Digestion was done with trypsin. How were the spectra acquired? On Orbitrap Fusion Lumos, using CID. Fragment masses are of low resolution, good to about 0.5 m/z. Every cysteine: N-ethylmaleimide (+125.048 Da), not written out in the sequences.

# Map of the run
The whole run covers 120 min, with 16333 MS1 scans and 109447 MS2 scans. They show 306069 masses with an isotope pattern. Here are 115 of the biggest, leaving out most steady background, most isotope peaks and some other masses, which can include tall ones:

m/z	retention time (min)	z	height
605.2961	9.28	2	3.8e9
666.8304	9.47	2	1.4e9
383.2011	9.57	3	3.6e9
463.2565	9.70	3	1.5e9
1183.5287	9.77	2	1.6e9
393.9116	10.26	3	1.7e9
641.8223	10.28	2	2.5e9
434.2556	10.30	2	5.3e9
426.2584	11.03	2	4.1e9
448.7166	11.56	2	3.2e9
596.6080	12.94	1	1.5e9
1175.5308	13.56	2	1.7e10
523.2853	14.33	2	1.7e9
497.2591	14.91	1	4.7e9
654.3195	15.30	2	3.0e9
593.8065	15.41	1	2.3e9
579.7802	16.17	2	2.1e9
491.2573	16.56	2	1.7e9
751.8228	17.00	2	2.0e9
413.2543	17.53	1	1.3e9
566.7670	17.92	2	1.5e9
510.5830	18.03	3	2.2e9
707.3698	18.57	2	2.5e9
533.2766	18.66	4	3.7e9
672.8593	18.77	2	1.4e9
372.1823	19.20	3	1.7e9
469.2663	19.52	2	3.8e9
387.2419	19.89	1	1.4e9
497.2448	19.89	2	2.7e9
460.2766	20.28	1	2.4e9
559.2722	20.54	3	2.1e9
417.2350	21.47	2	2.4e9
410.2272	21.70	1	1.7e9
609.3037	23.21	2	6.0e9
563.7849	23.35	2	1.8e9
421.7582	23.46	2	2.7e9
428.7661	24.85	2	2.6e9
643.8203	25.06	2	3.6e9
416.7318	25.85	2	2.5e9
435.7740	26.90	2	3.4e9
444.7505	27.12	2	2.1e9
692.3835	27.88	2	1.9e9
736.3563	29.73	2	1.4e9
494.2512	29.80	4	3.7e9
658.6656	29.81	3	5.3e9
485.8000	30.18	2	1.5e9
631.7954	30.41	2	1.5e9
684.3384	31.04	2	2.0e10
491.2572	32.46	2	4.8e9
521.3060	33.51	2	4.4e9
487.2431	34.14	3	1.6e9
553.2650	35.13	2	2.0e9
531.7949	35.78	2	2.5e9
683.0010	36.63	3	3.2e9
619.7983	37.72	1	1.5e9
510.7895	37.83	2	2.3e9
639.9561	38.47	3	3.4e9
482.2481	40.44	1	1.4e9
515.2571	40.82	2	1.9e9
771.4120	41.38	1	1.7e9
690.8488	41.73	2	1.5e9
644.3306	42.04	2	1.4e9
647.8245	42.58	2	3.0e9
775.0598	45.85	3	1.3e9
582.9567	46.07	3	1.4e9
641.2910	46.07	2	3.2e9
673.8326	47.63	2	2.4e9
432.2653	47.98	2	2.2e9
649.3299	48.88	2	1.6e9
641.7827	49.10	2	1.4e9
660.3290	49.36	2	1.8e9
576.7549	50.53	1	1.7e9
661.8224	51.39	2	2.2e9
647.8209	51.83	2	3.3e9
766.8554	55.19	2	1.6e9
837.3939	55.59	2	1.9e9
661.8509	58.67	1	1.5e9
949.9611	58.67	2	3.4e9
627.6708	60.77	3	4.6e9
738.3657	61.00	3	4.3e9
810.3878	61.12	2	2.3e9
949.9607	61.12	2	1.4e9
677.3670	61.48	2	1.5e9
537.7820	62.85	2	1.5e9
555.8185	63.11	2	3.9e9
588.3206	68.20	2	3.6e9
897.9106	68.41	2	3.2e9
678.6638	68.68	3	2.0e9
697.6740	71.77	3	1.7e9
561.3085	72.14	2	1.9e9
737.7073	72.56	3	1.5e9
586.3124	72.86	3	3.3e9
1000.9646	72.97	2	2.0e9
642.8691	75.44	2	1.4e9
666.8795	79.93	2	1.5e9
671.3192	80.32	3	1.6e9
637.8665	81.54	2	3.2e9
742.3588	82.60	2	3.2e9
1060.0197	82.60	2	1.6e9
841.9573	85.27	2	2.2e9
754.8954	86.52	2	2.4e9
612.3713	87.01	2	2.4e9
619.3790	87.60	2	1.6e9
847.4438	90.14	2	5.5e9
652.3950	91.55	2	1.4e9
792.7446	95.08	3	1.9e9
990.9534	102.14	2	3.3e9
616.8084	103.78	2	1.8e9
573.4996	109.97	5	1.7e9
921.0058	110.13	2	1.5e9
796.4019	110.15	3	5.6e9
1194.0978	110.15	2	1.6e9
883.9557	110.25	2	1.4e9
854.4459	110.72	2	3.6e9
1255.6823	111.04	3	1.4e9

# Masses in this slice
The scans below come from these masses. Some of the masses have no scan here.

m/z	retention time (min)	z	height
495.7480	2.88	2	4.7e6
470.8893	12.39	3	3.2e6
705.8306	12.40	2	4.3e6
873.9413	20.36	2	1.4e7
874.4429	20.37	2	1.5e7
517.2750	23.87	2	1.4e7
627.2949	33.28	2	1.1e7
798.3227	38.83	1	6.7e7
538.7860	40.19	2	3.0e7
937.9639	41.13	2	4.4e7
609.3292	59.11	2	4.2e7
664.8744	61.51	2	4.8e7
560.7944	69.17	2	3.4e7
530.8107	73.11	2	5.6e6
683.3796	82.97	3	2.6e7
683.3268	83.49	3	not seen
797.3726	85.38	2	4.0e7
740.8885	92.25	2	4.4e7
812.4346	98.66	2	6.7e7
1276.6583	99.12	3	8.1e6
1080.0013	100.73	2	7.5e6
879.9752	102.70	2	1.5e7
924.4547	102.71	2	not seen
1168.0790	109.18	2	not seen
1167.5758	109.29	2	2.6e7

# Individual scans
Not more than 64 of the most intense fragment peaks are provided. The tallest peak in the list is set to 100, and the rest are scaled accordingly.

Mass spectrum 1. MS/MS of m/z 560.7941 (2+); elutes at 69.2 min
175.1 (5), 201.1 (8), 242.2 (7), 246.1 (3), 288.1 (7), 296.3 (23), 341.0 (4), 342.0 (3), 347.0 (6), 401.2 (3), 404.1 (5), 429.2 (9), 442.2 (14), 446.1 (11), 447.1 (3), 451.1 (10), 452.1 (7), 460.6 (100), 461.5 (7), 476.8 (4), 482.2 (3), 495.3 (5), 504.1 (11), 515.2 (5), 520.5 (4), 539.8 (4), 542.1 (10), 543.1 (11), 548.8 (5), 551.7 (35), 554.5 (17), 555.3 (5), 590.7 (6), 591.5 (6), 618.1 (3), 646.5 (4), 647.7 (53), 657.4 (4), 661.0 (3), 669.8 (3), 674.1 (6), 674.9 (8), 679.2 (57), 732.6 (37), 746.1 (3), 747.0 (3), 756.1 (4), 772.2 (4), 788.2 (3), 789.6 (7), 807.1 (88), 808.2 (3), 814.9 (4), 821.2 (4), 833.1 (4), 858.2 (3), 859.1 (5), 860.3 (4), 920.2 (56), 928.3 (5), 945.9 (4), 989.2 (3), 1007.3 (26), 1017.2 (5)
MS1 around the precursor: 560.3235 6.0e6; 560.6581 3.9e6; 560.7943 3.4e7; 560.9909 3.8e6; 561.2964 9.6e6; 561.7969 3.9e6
What it could be:
1. LSIQCYLR - 0.99
What each peak is:
  175.1 y1
  201.1 b2
  288.1 y2
  296.3 b3-H2O
  442.2 b4
  451.1 y3
  460.6 y6++
  504.1 y7++
  551.7 precursor-H2O++
  679.2 y4
  807.1 y5
  808.2 y5 isotope
  920.2 y6
  928.3 b7-H2O
  1007.3 y7

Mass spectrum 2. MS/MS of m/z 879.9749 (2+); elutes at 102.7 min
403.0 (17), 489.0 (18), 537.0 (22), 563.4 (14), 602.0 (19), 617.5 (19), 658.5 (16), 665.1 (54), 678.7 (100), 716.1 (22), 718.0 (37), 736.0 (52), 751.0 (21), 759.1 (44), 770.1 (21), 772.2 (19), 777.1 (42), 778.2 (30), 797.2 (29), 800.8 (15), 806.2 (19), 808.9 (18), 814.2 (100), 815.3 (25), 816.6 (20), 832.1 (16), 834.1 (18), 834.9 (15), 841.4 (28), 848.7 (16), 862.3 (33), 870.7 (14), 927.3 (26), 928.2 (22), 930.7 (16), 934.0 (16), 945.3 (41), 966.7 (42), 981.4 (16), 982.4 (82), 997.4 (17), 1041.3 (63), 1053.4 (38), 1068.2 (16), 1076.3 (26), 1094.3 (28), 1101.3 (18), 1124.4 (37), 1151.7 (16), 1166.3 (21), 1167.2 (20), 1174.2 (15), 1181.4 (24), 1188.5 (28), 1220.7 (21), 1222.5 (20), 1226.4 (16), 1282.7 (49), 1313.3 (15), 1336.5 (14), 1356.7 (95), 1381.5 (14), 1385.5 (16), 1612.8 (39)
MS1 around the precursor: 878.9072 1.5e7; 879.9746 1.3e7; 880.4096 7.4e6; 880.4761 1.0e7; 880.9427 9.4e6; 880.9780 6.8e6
What it could be:
1. TYLVTGAAGFIGANYLK - 0.65
2. TYLVTGAAGFIGANYIK - 0.35
What each peak is (best match):
  665.1 y6
  759.1 b8-H2O
  806.2 a9
  870.7 precursor-H2O++
  981.4 b10
  982.4 y9
  1053.4 y10
  1094.3 b11
  1124.4 y11
  1181.4 y12
  1222.5 b13
  1282.7 y13
  1336.5 b14
  1381.5 y14

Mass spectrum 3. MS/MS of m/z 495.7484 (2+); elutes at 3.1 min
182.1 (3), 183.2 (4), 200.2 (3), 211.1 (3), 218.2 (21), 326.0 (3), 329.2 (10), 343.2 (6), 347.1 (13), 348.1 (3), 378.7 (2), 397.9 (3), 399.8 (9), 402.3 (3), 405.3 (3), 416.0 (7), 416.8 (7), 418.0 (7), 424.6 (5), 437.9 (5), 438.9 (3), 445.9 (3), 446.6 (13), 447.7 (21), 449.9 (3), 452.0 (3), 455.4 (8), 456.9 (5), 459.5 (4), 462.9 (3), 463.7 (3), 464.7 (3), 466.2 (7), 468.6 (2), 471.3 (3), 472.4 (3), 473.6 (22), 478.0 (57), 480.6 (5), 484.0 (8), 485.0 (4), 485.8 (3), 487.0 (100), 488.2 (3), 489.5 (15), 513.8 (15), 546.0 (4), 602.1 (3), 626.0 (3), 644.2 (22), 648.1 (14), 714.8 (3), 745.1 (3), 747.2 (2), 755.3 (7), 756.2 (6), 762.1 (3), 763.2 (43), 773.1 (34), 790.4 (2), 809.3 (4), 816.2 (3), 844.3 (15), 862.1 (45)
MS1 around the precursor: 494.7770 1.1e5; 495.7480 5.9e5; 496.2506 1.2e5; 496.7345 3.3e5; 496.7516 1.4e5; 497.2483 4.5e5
What it could be:
1. KVDWDEAK - 0.99
What each peak is:
  211.1 b2-NH3
  218.2 y2
  326.0 b3-NH3
  329.2 y3-H2O
  347.1 y3
  487.0 precursor-H2O++
  644.2 b5
  648.1 y5
  755.3 b6-H2O
  763.2 y6
  773.1 b6
  844.3 b7
  862.1 y7

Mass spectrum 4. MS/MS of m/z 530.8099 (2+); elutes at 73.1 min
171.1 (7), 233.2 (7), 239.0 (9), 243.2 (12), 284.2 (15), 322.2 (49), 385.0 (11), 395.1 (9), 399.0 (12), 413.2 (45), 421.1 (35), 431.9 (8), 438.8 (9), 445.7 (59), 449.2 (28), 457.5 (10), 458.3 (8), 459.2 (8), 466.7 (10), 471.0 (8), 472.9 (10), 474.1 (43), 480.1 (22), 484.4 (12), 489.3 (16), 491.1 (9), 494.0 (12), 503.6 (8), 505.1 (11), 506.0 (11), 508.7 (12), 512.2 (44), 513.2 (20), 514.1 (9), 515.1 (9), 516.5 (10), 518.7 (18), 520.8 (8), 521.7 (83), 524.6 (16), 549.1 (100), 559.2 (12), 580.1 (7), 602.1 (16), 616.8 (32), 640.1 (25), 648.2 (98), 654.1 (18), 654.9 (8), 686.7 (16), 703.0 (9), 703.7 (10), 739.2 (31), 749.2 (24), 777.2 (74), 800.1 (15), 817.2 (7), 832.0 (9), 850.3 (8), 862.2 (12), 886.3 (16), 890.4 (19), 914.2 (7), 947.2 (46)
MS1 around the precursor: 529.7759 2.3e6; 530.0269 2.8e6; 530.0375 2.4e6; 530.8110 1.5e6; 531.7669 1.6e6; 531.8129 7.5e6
What it could be:
1. LGLEVQVFR - 0.99
What each peak is:
  171.1 b2
  284.2 b3
  322.2 y2
  395.1 b4-H2O
  413.2 b4
  421.1 y3
  445.7 y7++
  474.1 y8++
  512.2 b5
  513.2 b5 isotope
  521.7 precursor-H2O++
  549.1 y4
  640.1 b6
  648.2 y5
  739.2 b7
  777.2 y6
  886.3 b8
  890.4 y7
  947.2 y8

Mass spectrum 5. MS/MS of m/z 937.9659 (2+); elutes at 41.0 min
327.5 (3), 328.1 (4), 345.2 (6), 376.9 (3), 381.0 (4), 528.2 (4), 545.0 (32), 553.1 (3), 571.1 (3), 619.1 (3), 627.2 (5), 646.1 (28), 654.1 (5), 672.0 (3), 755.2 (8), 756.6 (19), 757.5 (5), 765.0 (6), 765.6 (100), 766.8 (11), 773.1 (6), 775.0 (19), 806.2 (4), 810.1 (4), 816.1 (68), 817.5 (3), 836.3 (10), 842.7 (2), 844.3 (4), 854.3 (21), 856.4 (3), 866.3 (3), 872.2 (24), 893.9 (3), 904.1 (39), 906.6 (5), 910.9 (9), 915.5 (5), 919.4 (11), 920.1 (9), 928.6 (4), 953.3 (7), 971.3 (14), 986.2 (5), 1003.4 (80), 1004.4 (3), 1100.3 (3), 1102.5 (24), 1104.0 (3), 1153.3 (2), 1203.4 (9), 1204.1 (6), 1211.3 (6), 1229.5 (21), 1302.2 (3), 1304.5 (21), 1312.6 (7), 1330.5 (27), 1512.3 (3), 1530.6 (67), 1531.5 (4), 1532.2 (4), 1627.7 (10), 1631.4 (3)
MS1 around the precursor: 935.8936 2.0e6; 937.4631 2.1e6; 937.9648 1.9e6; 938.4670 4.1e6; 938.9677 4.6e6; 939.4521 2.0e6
What it could be:
1. SGVTPETTVVEETPAETK - 0.99
What each peak is:
  376.9 y3
  528.2 y5-NH3
  545.0 y5
  553.1 b6-H2O
  571.1 b6
  646.1 y6
  654.1 b7-H2O
  672.0 b7
  755.2 b8-H2O
  756.6 y14-H2O++
  765.6 y14++
  773.1 b8
  775.0 y7
  816.1 y15++
  844.3 a9
  854.3 b9-H2O
  872.2 b9
  904.1 y8
  953.3 b10-H2O
  971.3 b10
  986.2 y9-NH3
  1003.4 y9
  1004.4 y9 isotope
  1100.3 b11
  1102.5 y10
  1203.4 y11
  1211.3 b12-H2O
  1229.5 b12
  1304.5 y12
  1312.6 b13-H2O
  1330.5 b13
  1530.6 y14
  1531.5 y14 isotope
  1627.7 b16

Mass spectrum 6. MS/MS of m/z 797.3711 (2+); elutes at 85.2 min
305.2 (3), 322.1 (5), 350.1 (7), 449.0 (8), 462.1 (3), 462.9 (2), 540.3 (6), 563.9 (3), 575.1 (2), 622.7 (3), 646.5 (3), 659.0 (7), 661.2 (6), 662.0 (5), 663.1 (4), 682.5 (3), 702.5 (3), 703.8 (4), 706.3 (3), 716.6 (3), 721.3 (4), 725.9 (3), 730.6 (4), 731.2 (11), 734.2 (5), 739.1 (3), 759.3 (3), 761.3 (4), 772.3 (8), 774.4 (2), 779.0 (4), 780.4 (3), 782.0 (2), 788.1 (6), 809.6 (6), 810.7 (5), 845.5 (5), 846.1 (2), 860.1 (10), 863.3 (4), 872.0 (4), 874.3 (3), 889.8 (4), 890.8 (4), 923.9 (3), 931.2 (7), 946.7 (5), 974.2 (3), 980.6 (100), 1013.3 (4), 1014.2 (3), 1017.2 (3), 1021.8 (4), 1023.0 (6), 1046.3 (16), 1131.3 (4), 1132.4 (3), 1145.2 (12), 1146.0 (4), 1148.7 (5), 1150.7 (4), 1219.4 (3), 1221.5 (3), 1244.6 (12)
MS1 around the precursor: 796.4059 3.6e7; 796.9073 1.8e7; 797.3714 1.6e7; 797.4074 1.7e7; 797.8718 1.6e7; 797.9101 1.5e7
What it could be:
1. WYVVDAEGCTLGR - 0.99
What each peak is:
  322.1 a2
  350.1 b2
  449.0 b3
  731.2 y6
  734.2 b6
  860.1 y7
  863.3 b7
  931.2 y8
  1046.3 y9
  1145.2 y10
  1146.0 y10 isotope
  1244.6 y11

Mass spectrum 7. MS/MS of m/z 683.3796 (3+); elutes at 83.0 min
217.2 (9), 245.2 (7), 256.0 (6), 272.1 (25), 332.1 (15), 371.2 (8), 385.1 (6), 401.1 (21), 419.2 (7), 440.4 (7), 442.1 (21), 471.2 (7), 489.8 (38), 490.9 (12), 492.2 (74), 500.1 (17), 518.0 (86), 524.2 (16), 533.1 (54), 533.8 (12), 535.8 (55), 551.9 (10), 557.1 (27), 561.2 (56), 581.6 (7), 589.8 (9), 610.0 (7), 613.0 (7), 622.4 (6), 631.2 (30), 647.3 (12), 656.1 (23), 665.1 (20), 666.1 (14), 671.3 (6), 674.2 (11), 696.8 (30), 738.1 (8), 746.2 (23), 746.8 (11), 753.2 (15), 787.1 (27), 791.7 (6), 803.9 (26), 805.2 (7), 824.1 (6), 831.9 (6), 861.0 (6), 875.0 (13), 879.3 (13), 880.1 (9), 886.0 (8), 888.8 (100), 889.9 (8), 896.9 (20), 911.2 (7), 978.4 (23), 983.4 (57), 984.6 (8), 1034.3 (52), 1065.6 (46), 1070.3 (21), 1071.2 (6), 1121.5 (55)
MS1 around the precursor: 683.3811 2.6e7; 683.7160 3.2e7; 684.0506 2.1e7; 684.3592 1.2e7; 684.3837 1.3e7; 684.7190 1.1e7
What it could be:
1. VRPLIQGDVSPVMVDGIPR - 0.99
What each peak is:
  256.0 b2
  272.1 y2
  385.1 y3
  440.4 b8++
  442.1 y4
  489.8 b9++
  492.2 y9++
  524.2 b10-H2O++
  533.1 b10++
  535.8 y10++
  557.1 y5
  561.2 b5-H2O
  581.6 b11++
  622.4 b12-H2O++
  631.2 b12++
  656.1 y6
  671.3 y13++
  696.8 b13++
  746.8 b14++
  787.1 y7
  791.7 y15++
  803.9 b15++
  879.3 b8
  888.8 b17++
  896.9 y17++
  978.4 b9
  983.4 y9
  984.6 y9 isotope
  1065.6 b10
  1070.3 y10
  1071.2 y10 isotope

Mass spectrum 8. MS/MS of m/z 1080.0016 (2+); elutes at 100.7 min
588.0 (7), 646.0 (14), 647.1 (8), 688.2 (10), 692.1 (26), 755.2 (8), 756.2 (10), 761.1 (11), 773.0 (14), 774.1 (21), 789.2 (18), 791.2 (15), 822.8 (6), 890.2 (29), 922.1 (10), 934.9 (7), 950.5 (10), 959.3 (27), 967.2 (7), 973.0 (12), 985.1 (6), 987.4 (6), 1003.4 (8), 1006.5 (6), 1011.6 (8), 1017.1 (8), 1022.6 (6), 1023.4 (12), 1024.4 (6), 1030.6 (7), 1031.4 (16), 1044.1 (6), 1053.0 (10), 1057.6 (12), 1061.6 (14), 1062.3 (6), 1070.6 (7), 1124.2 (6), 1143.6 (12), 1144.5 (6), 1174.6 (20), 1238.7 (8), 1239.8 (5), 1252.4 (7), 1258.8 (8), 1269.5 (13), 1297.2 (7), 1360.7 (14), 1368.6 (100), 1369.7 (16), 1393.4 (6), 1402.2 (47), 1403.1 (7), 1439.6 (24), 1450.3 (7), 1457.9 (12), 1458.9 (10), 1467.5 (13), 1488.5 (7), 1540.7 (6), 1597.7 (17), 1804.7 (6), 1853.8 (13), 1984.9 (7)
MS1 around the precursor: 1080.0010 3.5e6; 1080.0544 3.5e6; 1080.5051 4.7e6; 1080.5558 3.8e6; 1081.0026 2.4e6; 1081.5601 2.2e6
What it could be:
1. GGWNFGTAPFTTMVSTSQNR - 0.99
What each peak is:
  692.1 y6
  791.2 b8 or y7
  922.1 y8
  1006.5 y9-NH3
  1023.4 y9
  1024.4 y9 isotope
  1368.6 y12
  1369.7 y12 isotope
  1439.6 y13
  1467.5 b14
  1540.7 y14
  1597.7 y15
  1853.8 b18-NH3
  1984.9 b19

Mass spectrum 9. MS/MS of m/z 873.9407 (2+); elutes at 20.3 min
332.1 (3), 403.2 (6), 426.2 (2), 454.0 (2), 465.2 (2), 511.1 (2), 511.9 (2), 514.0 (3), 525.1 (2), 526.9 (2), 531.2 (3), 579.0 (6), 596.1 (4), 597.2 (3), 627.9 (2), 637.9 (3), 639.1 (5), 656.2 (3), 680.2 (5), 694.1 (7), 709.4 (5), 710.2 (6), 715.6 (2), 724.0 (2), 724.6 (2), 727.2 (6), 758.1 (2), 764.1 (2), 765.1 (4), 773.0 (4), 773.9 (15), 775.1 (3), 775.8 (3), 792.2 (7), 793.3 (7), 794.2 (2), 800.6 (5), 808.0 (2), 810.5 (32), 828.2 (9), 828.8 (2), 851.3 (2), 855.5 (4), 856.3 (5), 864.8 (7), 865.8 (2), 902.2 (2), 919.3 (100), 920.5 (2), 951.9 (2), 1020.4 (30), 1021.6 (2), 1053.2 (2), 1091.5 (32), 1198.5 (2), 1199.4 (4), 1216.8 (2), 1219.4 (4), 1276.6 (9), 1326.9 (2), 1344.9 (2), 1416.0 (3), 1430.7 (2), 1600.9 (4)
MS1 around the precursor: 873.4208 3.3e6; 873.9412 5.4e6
What it could be:
1. ISVGNGQATPQYQAGQK - 0.99
What each peak is:
  332.1 y3
  403.2 y4
  511.1 b6-NH3
  531.2 y5
  656.2 b7
  694.1 y6
  709.4 b8-H2O
  710.2 b8-NH3
  727.2 b8
  773.9 y15++
  810.5 b9-H2O
  828.2 b9
  864.8 precursor-H2O++
  919.3 y8
  1020.4 y9
  1021.6 y9 isotope
  1091.5 y10
  1198.5 b12-H2O
  1199.4 b12-NH3
  1219.4 y11
  1276.6 y12
  1600.9 b16

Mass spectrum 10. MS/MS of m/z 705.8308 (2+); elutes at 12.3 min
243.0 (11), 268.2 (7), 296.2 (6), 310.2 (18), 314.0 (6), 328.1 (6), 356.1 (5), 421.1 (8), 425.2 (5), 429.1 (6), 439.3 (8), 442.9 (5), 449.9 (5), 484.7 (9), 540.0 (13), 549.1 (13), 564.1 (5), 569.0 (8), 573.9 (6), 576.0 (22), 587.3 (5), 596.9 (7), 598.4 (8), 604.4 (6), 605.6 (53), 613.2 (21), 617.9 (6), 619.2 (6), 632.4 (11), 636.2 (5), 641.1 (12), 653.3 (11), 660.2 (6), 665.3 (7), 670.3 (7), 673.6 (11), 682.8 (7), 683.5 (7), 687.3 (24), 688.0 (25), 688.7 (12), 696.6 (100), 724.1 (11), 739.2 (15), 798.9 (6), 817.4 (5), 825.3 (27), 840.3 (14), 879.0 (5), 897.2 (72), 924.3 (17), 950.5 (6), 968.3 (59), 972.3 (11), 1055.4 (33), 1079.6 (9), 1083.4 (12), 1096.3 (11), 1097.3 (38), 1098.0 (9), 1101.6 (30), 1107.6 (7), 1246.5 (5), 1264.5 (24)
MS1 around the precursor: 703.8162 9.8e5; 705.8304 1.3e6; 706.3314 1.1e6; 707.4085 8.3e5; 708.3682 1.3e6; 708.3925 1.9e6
What it could be:
1. EAIEAGTYHEYK - 0.99
What each peak is:
  296.2 b3-H2O
  310.2 y2
  314.0 b3
  421.1 y3-H2O or y6++
  425.2 b4-H2O
  439.3 y3
  442.9 b4
  484.7 y8++
  549.1 y9++
  576.0 y4
  605.6 y10++
  641.1 y11++
  696.6 precursor-H2O++
  739.2 y5
  817.4 b8-H2O
  840.3 y6
  897.2 y7
  950.5 y8-H2O
  968.3 y8
  972.3 b9
  1083.4 b10-H2O
  1097.3 y9
  1101.6 b10
  1246.5 b11-H2O
  1264.5 b11

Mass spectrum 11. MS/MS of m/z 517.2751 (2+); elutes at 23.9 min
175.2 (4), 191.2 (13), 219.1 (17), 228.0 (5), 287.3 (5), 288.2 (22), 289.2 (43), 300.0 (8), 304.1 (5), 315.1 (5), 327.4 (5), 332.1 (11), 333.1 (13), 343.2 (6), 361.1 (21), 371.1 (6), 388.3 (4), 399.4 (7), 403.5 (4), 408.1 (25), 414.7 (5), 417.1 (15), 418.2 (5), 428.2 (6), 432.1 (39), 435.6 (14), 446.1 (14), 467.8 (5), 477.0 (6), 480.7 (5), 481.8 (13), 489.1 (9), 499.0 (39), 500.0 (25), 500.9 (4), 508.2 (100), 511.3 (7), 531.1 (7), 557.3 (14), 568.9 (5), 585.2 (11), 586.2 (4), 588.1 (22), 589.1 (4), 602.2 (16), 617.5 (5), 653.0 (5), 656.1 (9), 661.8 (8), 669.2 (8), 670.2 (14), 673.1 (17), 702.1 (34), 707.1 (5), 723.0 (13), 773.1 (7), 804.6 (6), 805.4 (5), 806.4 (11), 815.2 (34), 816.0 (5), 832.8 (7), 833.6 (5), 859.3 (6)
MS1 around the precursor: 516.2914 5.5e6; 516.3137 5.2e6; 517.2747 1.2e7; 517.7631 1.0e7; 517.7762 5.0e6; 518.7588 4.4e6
What it could be:
1. AFINGVAGER - 0.99
What each peak is:
  175.2 y1
  191.2 a2
  219.1 b2
  332.1 b3
  361.1 y3
  408.1 y8++
  428.2 b4-H2O
  432.1 y4
  446.1 b4
  481.8 y9++
  508.2 precursor-H2O++
  531.1 y5
  585.2 b6-NH3
  586.2 b6-NH3 isotope
  588.1 y6
  589.1 y6 isotope
  602.2 b6
  656.1 b7-NH3
  673.1 b7
  702.1 y7
  815.2 y8
  816.0 y8 isotope
  859.3 b9

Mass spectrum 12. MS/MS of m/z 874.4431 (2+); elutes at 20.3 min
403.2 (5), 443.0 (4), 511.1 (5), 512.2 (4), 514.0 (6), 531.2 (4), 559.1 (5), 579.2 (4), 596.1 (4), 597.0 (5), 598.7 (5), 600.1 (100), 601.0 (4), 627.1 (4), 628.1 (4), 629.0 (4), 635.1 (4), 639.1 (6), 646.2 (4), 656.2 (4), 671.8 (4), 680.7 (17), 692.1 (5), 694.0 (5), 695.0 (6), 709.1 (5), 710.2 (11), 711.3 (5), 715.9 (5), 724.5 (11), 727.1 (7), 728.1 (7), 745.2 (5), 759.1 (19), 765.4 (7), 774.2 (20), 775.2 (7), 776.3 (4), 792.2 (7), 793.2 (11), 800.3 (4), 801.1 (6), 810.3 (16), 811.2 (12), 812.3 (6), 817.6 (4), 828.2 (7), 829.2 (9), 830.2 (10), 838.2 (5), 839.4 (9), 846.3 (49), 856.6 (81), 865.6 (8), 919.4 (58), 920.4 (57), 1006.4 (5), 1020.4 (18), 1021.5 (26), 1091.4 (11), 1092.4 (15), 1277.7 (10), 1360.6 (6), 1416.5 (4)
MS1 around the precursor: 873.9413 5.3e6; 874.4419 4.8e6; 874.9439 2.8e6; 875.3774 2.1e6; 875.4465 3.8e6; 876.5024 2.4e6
What it could be:
1. ISVGNGQATPQYQAGQK isolated at M+1 - 0.98
What each peak is:
  403.2 y4
  443.0 a5
  511.1 b6-NH3
  531.2 y5
  656.2 b7
  709.1 b8-H2O
  710.2 b8-NH3
  711.3 b8-NH3 isotope
  724.5 y14++
  727.1 b8
  774.2 y15++
  800.3 a9
  810.3 b9-H2O
  828.2 b9
  919.4 y8
  1020.4 y9
  1091.4 y10

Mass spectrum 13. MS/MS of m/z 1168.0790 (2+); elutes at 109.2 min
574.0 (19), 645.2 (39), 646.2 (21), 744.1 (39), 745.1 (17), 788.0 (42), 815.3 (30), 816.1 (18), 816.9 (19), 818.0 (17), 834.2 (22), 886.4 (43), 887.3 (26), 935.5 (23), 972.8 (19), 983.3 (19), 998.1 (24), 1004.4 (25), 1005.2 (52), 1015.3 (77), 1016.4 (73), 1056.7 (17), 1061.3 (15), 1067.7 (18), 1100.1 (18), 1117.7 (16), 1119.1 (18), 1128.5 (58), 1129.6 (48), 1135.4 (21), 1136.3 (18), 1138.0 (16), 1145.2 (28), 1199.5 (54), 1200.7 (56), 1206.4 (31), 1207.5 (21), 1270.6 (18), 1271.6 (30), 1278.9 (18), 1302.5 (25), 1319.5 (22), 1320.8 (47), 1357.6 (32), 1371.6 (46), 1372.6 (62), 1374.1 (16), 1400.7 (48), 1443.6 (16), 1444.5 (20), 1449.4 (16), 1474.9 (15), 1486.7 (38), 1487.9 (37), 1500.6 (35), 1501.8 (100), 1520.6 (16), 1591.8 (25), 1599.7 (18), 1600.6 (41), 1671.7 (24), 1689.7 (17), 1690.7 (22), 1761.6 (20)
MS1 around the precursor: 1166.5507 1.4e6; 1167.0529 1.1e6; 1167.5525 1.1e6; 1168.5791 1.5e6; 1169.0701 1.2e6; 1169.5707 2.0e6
What it could be:
1. AEAYNDAVETAAIEAAVANAEIK isolated at M+1 - 0.99
What each peak is:
  574.0 y5
  645.2 y6
  744.1 y7
  745.1 y7 isotope
  815.3 y8
  816.1 y8 isotope
  834.2 b8
  886.4 y9
  887.3 y9 isotope
  1015.3 y10
  1067.7 y21++
  1128.5 y11
  1129.6 y11 isotope
  1135.4 b11
  1136.3 b11 isotope
  1199.5 y12
  1206.4 b12
  1207.5 b12 isotope
  1270.6 y13
  1302.5 b13-NH3
  1319.5 b13
  1371.6 y14
  1500.6 y15
  1599.7 y16
  1671.7 b17-H2O
  1689.7 b17
  1690.7 b17 isotope

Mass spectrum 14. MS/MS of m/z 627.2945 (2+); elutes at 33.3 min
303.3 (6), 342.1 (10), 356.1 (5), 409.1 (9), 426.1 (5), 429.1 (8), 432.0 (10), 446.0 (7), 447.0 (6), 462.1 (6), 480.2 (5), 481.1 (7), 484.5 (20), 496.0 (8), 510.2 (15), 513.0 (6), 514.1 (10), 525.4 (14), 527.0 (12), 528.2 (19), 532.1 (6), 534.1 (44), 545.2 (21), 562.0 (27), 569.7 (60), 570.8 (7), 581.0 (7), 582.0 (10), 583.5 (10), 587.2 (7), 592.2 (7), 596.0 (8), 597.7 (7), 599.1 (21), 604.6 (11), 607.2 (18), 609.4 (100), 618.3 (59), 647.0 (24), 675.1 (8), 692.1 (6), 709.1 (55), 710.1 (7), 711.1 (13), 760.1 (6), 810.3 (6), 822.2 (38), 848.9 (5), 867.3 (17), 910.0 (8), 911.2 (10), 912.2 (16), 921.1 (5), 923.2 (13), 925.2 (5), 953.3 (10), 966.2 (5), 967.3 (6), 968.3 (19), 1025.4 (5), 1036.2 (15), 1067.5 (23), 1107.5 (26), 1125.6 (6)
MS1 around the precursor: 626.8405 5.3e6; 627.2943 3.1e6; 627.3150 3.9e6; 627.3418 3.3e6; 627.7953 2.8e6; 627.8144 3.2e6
What it could be:
1. VSNMLFDENGK - 0.99
What each peak is:
  429.1 y4-H2O
  432.0 b4
  528.2 b5-NH3
  534.1 y9++
  545.2 b5
  562.0 y5
  618.3 precursor-H2O++
  675.1 b6-NH3
  709.1 y6
  710.1 y6 isotope
  822.2 y7
  953.3 y8
  1067.5 y9
  1107.5 b10

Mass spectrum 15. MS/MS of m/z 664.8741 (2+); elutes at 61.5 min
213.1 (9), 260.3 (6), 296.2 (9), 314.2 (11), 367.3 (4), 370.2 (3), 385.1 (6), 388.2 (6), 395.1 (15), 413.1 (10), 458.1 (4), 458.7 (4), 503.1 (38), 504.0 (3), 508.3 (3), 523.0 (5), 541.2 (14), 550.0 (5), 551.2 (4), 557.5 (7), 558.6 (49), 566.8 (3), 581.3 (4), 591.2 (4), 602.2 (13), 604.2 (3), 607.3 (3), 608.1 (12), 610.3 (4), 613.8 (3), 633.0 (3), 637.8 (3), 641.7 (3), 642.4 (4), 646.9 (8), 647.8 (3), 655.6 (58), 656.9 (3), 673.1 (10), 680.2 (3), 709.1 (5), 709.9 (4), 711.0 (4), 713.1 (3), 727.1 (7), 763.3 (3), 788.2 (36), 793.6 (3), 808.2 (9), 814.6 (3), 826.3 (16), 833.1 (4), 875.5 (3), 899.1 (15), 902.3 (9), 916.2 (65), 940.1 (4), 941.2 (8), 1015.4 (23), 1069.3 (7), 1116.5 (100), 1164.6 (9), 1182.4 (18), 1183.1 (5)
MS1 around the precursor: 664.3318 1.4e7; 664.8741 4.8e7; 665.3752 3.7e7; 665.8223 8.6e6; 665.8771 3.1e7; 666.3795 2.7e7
What it could be:
1. IVTVQDAVDQIK - 0.99
What each peak is:
  213.1 b2
  385.1 a4
  388.2 y3
  395.1 b4-H2O
  413.1 b4
  458.7 y8++
  503.1 y4
  504.0 y4 isotope
  541.2 b5
  558.6 y10++
  602.2 y5
  608.1 y11++
  655.6 precursor-H2O++
  673.1 y6
  709.1 b7-H2O
  727.1 b7
  788.2 y7
  808.2 b8-H2O
  826.3 b8
  916.2 y8
  941.2 b9
  1015.4 y9
  1069.3 b10
  1116.5 y10
  1164.6 b11-H2O
  1182.4 b11

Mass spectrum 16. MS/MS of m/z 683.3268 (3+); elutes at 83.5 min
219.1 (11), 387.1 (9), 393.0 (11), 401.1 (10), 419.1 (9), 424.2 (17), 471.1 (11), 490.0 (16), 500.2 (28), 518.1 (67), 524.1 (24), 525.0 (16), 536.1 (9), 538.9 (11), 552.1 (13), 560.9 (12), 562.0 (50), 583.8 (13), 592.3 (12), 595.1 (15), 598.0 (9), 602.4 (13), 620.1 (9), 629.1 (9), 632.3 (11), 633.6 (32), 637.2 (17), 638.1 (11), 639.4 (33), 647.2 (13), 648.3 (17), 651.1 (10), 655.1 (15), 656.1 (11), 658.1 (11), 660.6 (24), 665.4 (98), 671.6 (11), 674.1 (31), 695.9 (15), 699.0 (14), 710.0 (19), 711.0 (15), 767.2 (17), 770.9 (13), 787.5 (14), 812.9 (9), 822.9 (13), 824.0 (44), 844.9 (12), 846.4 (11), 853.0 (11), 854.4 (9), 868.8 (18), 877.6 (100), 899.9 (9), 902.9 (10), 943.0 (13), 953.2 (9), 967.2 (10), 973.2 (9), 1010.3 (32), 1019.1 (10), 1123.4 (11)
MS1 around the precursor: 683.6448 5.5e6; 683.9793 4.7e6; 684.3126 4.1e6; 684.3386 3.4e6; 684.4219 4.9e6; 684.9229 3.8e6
What it could be: no reliable match

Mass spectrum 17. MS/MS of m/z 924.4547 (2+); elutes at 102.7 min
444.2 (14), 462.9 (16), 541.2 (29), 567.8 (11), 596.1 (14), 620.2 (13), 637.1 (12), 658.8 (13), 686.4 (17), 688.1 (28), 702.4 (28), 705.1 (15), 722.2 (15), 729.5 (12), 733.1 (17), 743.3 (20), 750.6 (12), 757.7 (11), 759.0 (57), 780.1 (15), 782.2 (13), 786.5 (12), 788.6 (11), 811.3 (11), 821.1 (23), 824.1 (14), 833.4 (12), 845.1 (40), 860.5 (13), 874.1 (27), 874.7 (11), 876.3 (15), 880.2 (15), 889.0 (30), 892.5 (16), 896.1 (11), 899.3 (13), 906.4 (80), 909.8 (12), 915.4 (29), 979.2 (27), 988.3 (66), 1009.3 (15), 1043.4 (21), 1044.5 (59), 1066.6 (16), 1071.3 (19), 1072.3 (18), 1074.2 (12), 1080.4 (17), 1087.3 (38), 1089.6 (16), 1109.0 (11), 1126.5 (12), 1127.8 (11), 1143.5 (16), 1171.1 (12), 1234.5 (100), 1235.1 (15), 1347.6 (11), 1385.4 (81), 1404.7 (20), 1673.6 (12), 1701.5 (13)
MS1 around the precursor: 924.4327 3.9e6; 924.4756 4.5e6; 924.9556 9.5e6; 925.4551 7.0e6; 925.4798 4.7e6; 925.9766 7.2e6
What it could be:
1. ASLGDGIFVNDAFGTAHR - 0.99
What each peak is:
  444.2 b5
  541.2 y5
  596.1 b7-H2O
  688.1 y6
  733.1 a8
  743.3 b8-H2O
  759.0 y7
  845.1 y16++
  860.5 b9
  874.1 y8
  889.0 y17++
  915.4 precursor-H2O++
  988.3 y9
  1071.3 b11-H2O
  1087.3 y10
  1143.5 b12-NH3
  1234.5 y11
  1347.6 y12
  1404.7 y13
  1673.6 b17

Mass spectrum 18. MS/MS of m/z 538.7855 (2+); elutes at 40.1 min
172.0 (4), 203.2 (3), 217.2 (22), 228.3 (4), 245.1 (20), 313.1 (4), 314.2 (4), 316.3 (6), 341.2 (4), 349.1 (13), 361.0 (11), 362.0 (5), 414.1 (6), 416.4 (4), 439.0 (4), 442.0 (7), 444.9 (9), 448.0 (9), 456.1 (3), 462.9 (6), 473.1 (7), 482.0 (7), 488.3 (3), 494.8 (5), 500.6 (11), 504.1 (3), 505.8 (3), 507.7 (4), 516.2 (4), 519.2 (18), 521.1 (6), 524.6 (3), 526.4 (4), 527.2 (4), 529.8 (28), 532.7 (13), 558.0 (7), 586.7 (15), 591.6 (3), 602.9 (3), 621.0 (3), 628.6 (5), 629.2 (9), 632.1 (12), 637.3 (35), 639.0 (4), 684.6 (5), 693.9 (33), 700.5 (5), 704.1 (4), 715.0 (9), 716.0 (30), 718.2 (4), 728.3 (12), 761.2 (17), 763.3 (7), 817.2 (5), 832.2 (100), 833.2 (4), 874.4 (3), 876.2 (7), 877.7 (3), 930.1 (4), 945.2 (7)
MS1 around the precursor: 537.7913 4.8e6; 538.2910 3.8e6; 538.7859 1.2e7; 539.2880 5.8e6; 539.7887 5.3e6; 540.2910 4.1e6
What it could be:
1. MLAELAVSDK - 0.99
What each peak is:
  245.1 b2
  349.1 y3
  444.9 b4
  448.0 y4
  519.2 y5
  529.8 precursor-H2O++
  558.0 b5
  629.2 b6
  632.1 y6
  728.3 b7
  761.2 y7
  832.2 y8
  833.2 y8 isotope
  930.1 b9
  945.2 y9

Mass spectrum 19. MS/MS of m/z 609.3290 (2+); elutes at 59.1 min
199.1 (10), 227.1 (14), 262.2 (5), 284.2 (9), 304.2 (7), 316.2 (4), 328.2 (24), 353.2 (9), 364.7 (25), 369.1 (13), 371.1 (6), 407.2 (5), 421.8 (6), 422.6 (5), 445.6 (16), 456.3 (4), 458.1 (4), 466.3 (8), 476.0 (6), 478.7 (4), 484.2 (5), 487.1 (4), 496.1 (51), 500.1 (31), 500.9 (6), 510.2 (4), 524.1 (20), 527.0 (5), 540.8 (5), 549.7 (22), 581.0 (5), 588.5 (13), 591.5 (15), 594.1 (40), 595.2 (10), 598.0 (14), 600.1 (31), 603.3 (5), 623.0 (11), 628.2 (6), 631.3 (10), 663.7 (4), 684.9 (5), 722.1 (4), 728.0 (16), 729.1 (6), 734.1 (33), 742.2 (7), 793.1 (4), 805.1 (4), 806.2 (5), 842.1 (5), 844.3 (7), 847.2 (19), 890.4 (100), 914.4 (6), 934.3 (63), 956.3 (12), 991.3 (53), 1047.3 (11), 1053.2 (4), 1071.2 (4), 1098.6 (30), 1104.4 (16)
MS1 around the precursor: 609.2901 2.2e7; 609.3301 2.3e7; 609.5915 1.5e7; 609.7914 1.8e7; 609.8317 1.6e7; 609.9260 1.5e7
What it could be:
1. IITPAVFGDER - 0.99
What each peak is:
  199.1 a2
  227.1 b2
  304.2 y2
  328.2 b3
  407.2 b4-H2O
  445.6 y8++
  458.1 y4-H2O
  476.0 y4
  496.1 b5 or y9++
  600.1 precursor-H2O++
  623.0 y5
  722.1 y6
  742.2 b7
  793.1 y7
  890.4 y8
  914.4 b9
  991.3 y9
  1104.4 y10

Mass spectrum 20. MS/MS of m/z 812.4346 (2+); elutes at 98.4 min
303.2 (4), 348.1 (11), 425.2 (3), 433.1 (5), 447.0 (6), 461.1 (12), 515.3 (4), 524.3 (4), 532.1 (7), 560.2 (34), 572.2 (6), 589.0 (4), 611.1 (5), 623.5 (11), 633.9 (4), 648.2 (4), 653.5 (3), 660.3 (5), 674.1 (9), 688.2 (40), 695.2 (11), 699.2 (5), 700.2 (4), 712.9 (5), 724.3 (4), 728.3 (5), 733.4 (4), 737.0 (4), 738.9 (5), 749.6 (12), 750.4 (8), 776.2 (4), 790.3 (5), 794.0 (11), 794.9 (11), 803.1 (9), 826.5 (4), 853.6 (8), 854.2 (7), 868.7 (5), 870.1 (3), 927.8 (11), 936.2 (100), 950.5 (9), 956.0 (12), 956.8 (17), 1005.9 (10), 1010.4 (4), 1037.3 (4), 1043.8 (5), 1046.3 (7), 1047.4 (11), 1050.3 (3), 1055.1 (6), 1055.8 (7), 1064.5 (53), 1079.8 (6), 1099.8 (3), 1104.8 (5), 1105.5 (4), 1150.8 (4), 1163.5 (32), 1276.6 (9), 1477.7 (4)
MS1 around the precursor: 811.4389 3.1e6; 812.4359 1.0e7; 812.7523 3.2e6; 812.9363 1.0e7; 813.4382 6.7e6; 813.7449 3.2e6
What it could be:
1. AYLLVQPDLSFETK - 0.99
What each peak is:
  348.1 b3
  461.1 b4
  524.3 y4
  560.2 b5
  611.1 y5
  660.3 a6
  688.2 b6
  695.2 y12++
  724.3 y6
  803.1 precursor-H2O++
  936.2 y8
  1047.4 y9-NH3
  1064.5 y9
  1163.5 y10
  1276.6 y11
  1477.7 b13

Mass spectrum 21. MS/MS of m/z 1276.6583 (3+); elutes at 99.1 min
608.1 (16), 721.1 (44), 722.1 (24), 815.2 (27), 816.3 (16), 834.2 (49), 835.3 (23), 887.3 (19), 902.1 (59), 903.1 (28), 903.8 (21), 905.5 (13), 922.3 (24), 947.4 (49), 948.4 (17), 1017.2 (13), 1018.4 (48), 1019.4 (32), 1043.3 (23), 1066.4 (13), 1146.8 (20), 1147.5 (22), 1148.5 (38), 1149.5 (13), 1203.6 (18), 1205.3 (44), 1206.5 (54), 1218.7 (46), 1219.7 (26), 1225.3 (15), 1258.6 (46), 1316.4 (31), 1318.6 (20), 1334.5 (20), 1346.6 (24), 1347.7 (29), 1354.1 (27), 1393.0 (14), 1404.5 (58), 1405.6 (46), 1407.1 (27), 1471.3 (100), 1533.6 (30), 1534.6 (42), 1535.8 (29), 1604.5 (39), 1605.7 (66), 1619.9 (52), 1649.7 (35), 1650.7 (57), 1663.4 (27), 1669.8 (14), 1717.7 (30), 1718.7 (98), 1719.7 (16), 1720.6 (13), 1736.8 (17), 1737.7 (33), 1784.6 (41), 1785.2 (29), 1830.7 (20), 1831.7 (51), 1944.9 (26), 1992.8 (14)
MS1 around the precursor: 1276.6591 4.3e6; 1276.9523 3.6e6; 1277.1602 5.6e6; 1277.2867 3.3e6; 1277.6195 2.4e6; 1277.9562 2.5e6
What it could be:
1. AGETVEVKVTFPENYQAEDLAGKEALFVTTVNEVK isolated at M+2 - 0.55
What each peak is:
  1017.2 y19++
  1146.8 b21++
  1203.6 y11-NH3
  1258.6 b12
  1407.1 y25++
  1534.6 y14
  1535.8 y14 isotope
  1605.7 y15
  1619.9 b30++
  1669.8 b31++
  1718.7 y16
  1719.7 y16 isotope
  1784.6 y32++
  1992.8 b18

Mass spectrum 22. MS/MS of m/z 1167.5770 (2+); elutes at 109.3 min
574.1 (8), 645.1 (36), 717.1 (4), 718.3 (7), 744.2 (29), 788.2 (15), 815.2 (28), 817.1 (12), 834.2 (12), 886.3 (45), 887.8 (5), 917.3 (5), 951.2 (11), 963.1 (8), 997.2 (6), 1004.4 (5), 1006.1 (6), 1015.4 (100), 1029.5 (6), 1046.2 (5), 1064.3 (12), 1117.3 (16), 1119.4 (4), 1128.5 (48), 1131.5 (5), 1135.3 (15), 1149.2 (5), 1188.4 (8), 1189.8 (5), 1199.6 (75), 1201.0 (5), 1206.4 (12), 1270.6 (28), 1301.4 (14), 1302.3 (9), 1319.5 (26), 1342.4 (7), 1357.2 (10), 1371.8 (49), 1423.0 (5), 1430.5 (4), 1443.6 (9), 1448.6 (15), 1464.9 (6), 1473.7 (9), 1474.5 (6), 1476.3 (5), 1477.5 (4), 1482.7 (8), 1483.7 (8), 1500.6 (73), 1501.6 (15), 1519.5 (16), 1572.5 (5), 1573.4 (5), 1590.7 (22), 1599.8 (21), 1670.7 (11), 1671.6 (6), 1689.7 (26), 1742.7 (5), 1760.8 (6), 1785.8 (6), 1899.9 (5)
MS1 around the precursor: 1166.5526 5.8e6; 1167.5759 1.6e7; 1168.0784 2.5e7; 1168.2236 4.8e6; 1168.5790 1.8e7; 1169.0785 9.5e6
What it could be:
1. AEAYNDAVETAAIEAAVANAEIK - 0.99
What each peak is:
  574.1 y5
  645.1 y6
  717.1 b7-H2O
  718.3 b7-NH3
  744.2 y7
  815.2 y8
  817.1 b8-NH3
  834.2 b8
  886.3 y9
  963.1 b9
  1015.4 y10
  1046.2 b10-H2O
  1064.3 b10
  1117.3 b11-H2O
  1128.5 y11
  1135.3 b11
  1188.4 b12-H2O
  1199.6 y12
  1206.4 b12
  1270.6 y13
  1301.4 b13-H2O
  1302.3 b13-H2O isotope
  1319.5 b13
  1371.8 y14
  1430.5 b14-H2O
  1448.6 b14
  1482.7 y15-H2O
  1500.6 y15
  1519.5 b15
  1572.5 b16-H2O
  1590.7 b16
  1599.8 y16
  1670.7 y17
  1689.7 b17
  1742.7 b18-H2O
  1760.8 b18
  1785.8 y18
  1899.9 y19

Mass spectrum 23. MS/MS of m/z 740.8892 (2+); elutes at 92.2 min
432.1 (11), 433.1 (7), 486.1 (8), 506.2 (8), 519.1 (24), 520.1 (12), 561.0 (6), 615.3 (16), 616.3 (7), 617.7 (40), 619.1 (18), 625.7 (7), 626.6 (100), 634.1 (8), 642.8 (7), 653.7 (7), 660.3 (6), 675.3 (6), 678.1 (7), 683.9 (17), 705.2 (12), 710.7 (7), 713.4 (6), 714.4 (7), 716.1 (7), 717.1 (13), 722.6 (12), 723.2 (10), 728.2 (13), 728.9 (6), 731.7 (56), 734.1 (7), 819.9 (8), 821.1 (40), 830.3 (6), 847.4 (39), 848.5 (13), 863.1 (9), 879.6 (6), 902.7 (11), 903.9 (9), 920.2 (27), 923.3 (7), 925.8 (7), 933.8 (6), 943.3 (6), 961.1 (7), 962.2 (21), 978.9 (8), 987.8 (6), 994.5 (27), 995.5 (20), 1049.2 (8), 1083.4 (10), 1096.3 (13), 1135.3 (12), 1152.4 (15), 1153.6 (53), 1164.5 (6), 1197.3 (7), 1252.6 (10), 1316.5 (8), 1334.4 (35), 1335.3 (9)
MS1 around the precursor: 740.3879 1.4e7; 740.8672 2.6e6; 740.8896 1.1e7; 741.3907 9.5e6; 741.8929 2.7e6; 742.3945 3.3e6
What it could be:
1. DIVGTFTQVSDGLK isolated at M+1 - 0.90
2. DIVGTFTQ(deam)VSDGLK - 0.10
What each peak is (best match):
  432.1 y4
  486.1 b5
  519.1 y5
  615.3 b6-H2O
  616.3 b6-H2O isotope
  626.6 y12++
  728.2 y7-H2O
  731.7 precursor-H2O++
  734.1 b7
  830.3 y8-NH3
  847.4 y8
  848.5 y8 isotope
  943.3 b9-H2O
  994.5 y9
  995.5 y9 isotope
  1152.4 y11
  1316.5 b13-NH3

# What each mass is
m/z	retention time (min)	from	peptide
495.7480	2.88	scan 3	KVDWDEAK
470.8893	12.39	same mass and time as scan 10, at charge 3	EAIEAGTYHEYK
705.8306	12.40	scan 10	EAIEAGTYHEYK
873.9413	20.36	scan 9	ISVGNGQATPQYQAGQK
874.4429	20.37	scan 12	ISVGNGQATPQYQAGQK isolated at M+1
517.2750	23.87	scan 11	AFINGVAGER
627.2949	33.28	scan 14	VSNMLFDENGK
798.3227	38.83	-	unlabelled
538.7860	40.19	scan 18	MLAELAVSDK
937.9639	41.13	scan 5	SGVTPETTVVEETPAETK
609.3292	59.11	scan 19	IITPAVFGDER
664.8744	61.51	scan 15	IVTVQDAVDQIK
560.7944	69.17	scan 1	LSIQCYLR
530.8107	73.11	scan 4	LGLEVQVFR
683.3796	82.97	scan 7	VRPLIQGDVSPVMVDGIPR
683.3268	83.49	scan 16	unlabelled
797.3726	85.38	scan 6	WYVVDAEGCTLGR
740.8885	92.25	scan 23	DIVGTFTQVSDGLK isolated at M+1
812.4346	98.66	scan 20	AYLLVQPDLSFETK
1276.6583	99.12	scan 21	AGETVEVKVTFPENYQAEDLAGKEALFVTTVNEVK isolated at M+2 (uncertain)
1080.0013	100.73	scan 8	GGWNFGTAPFTTMVSTSQNR
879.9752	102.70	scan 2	TYLVTGAAGFIGANYLK (I or L uncertain)
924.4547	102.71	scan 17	ASLGDGIFVNDAFGTAHR
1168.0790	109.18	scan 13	AEAYNDAVETAAIEAAVANAEIK isolated at M+1
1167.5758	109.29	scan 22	AEAYNDAVETAAIEAAVANAEIK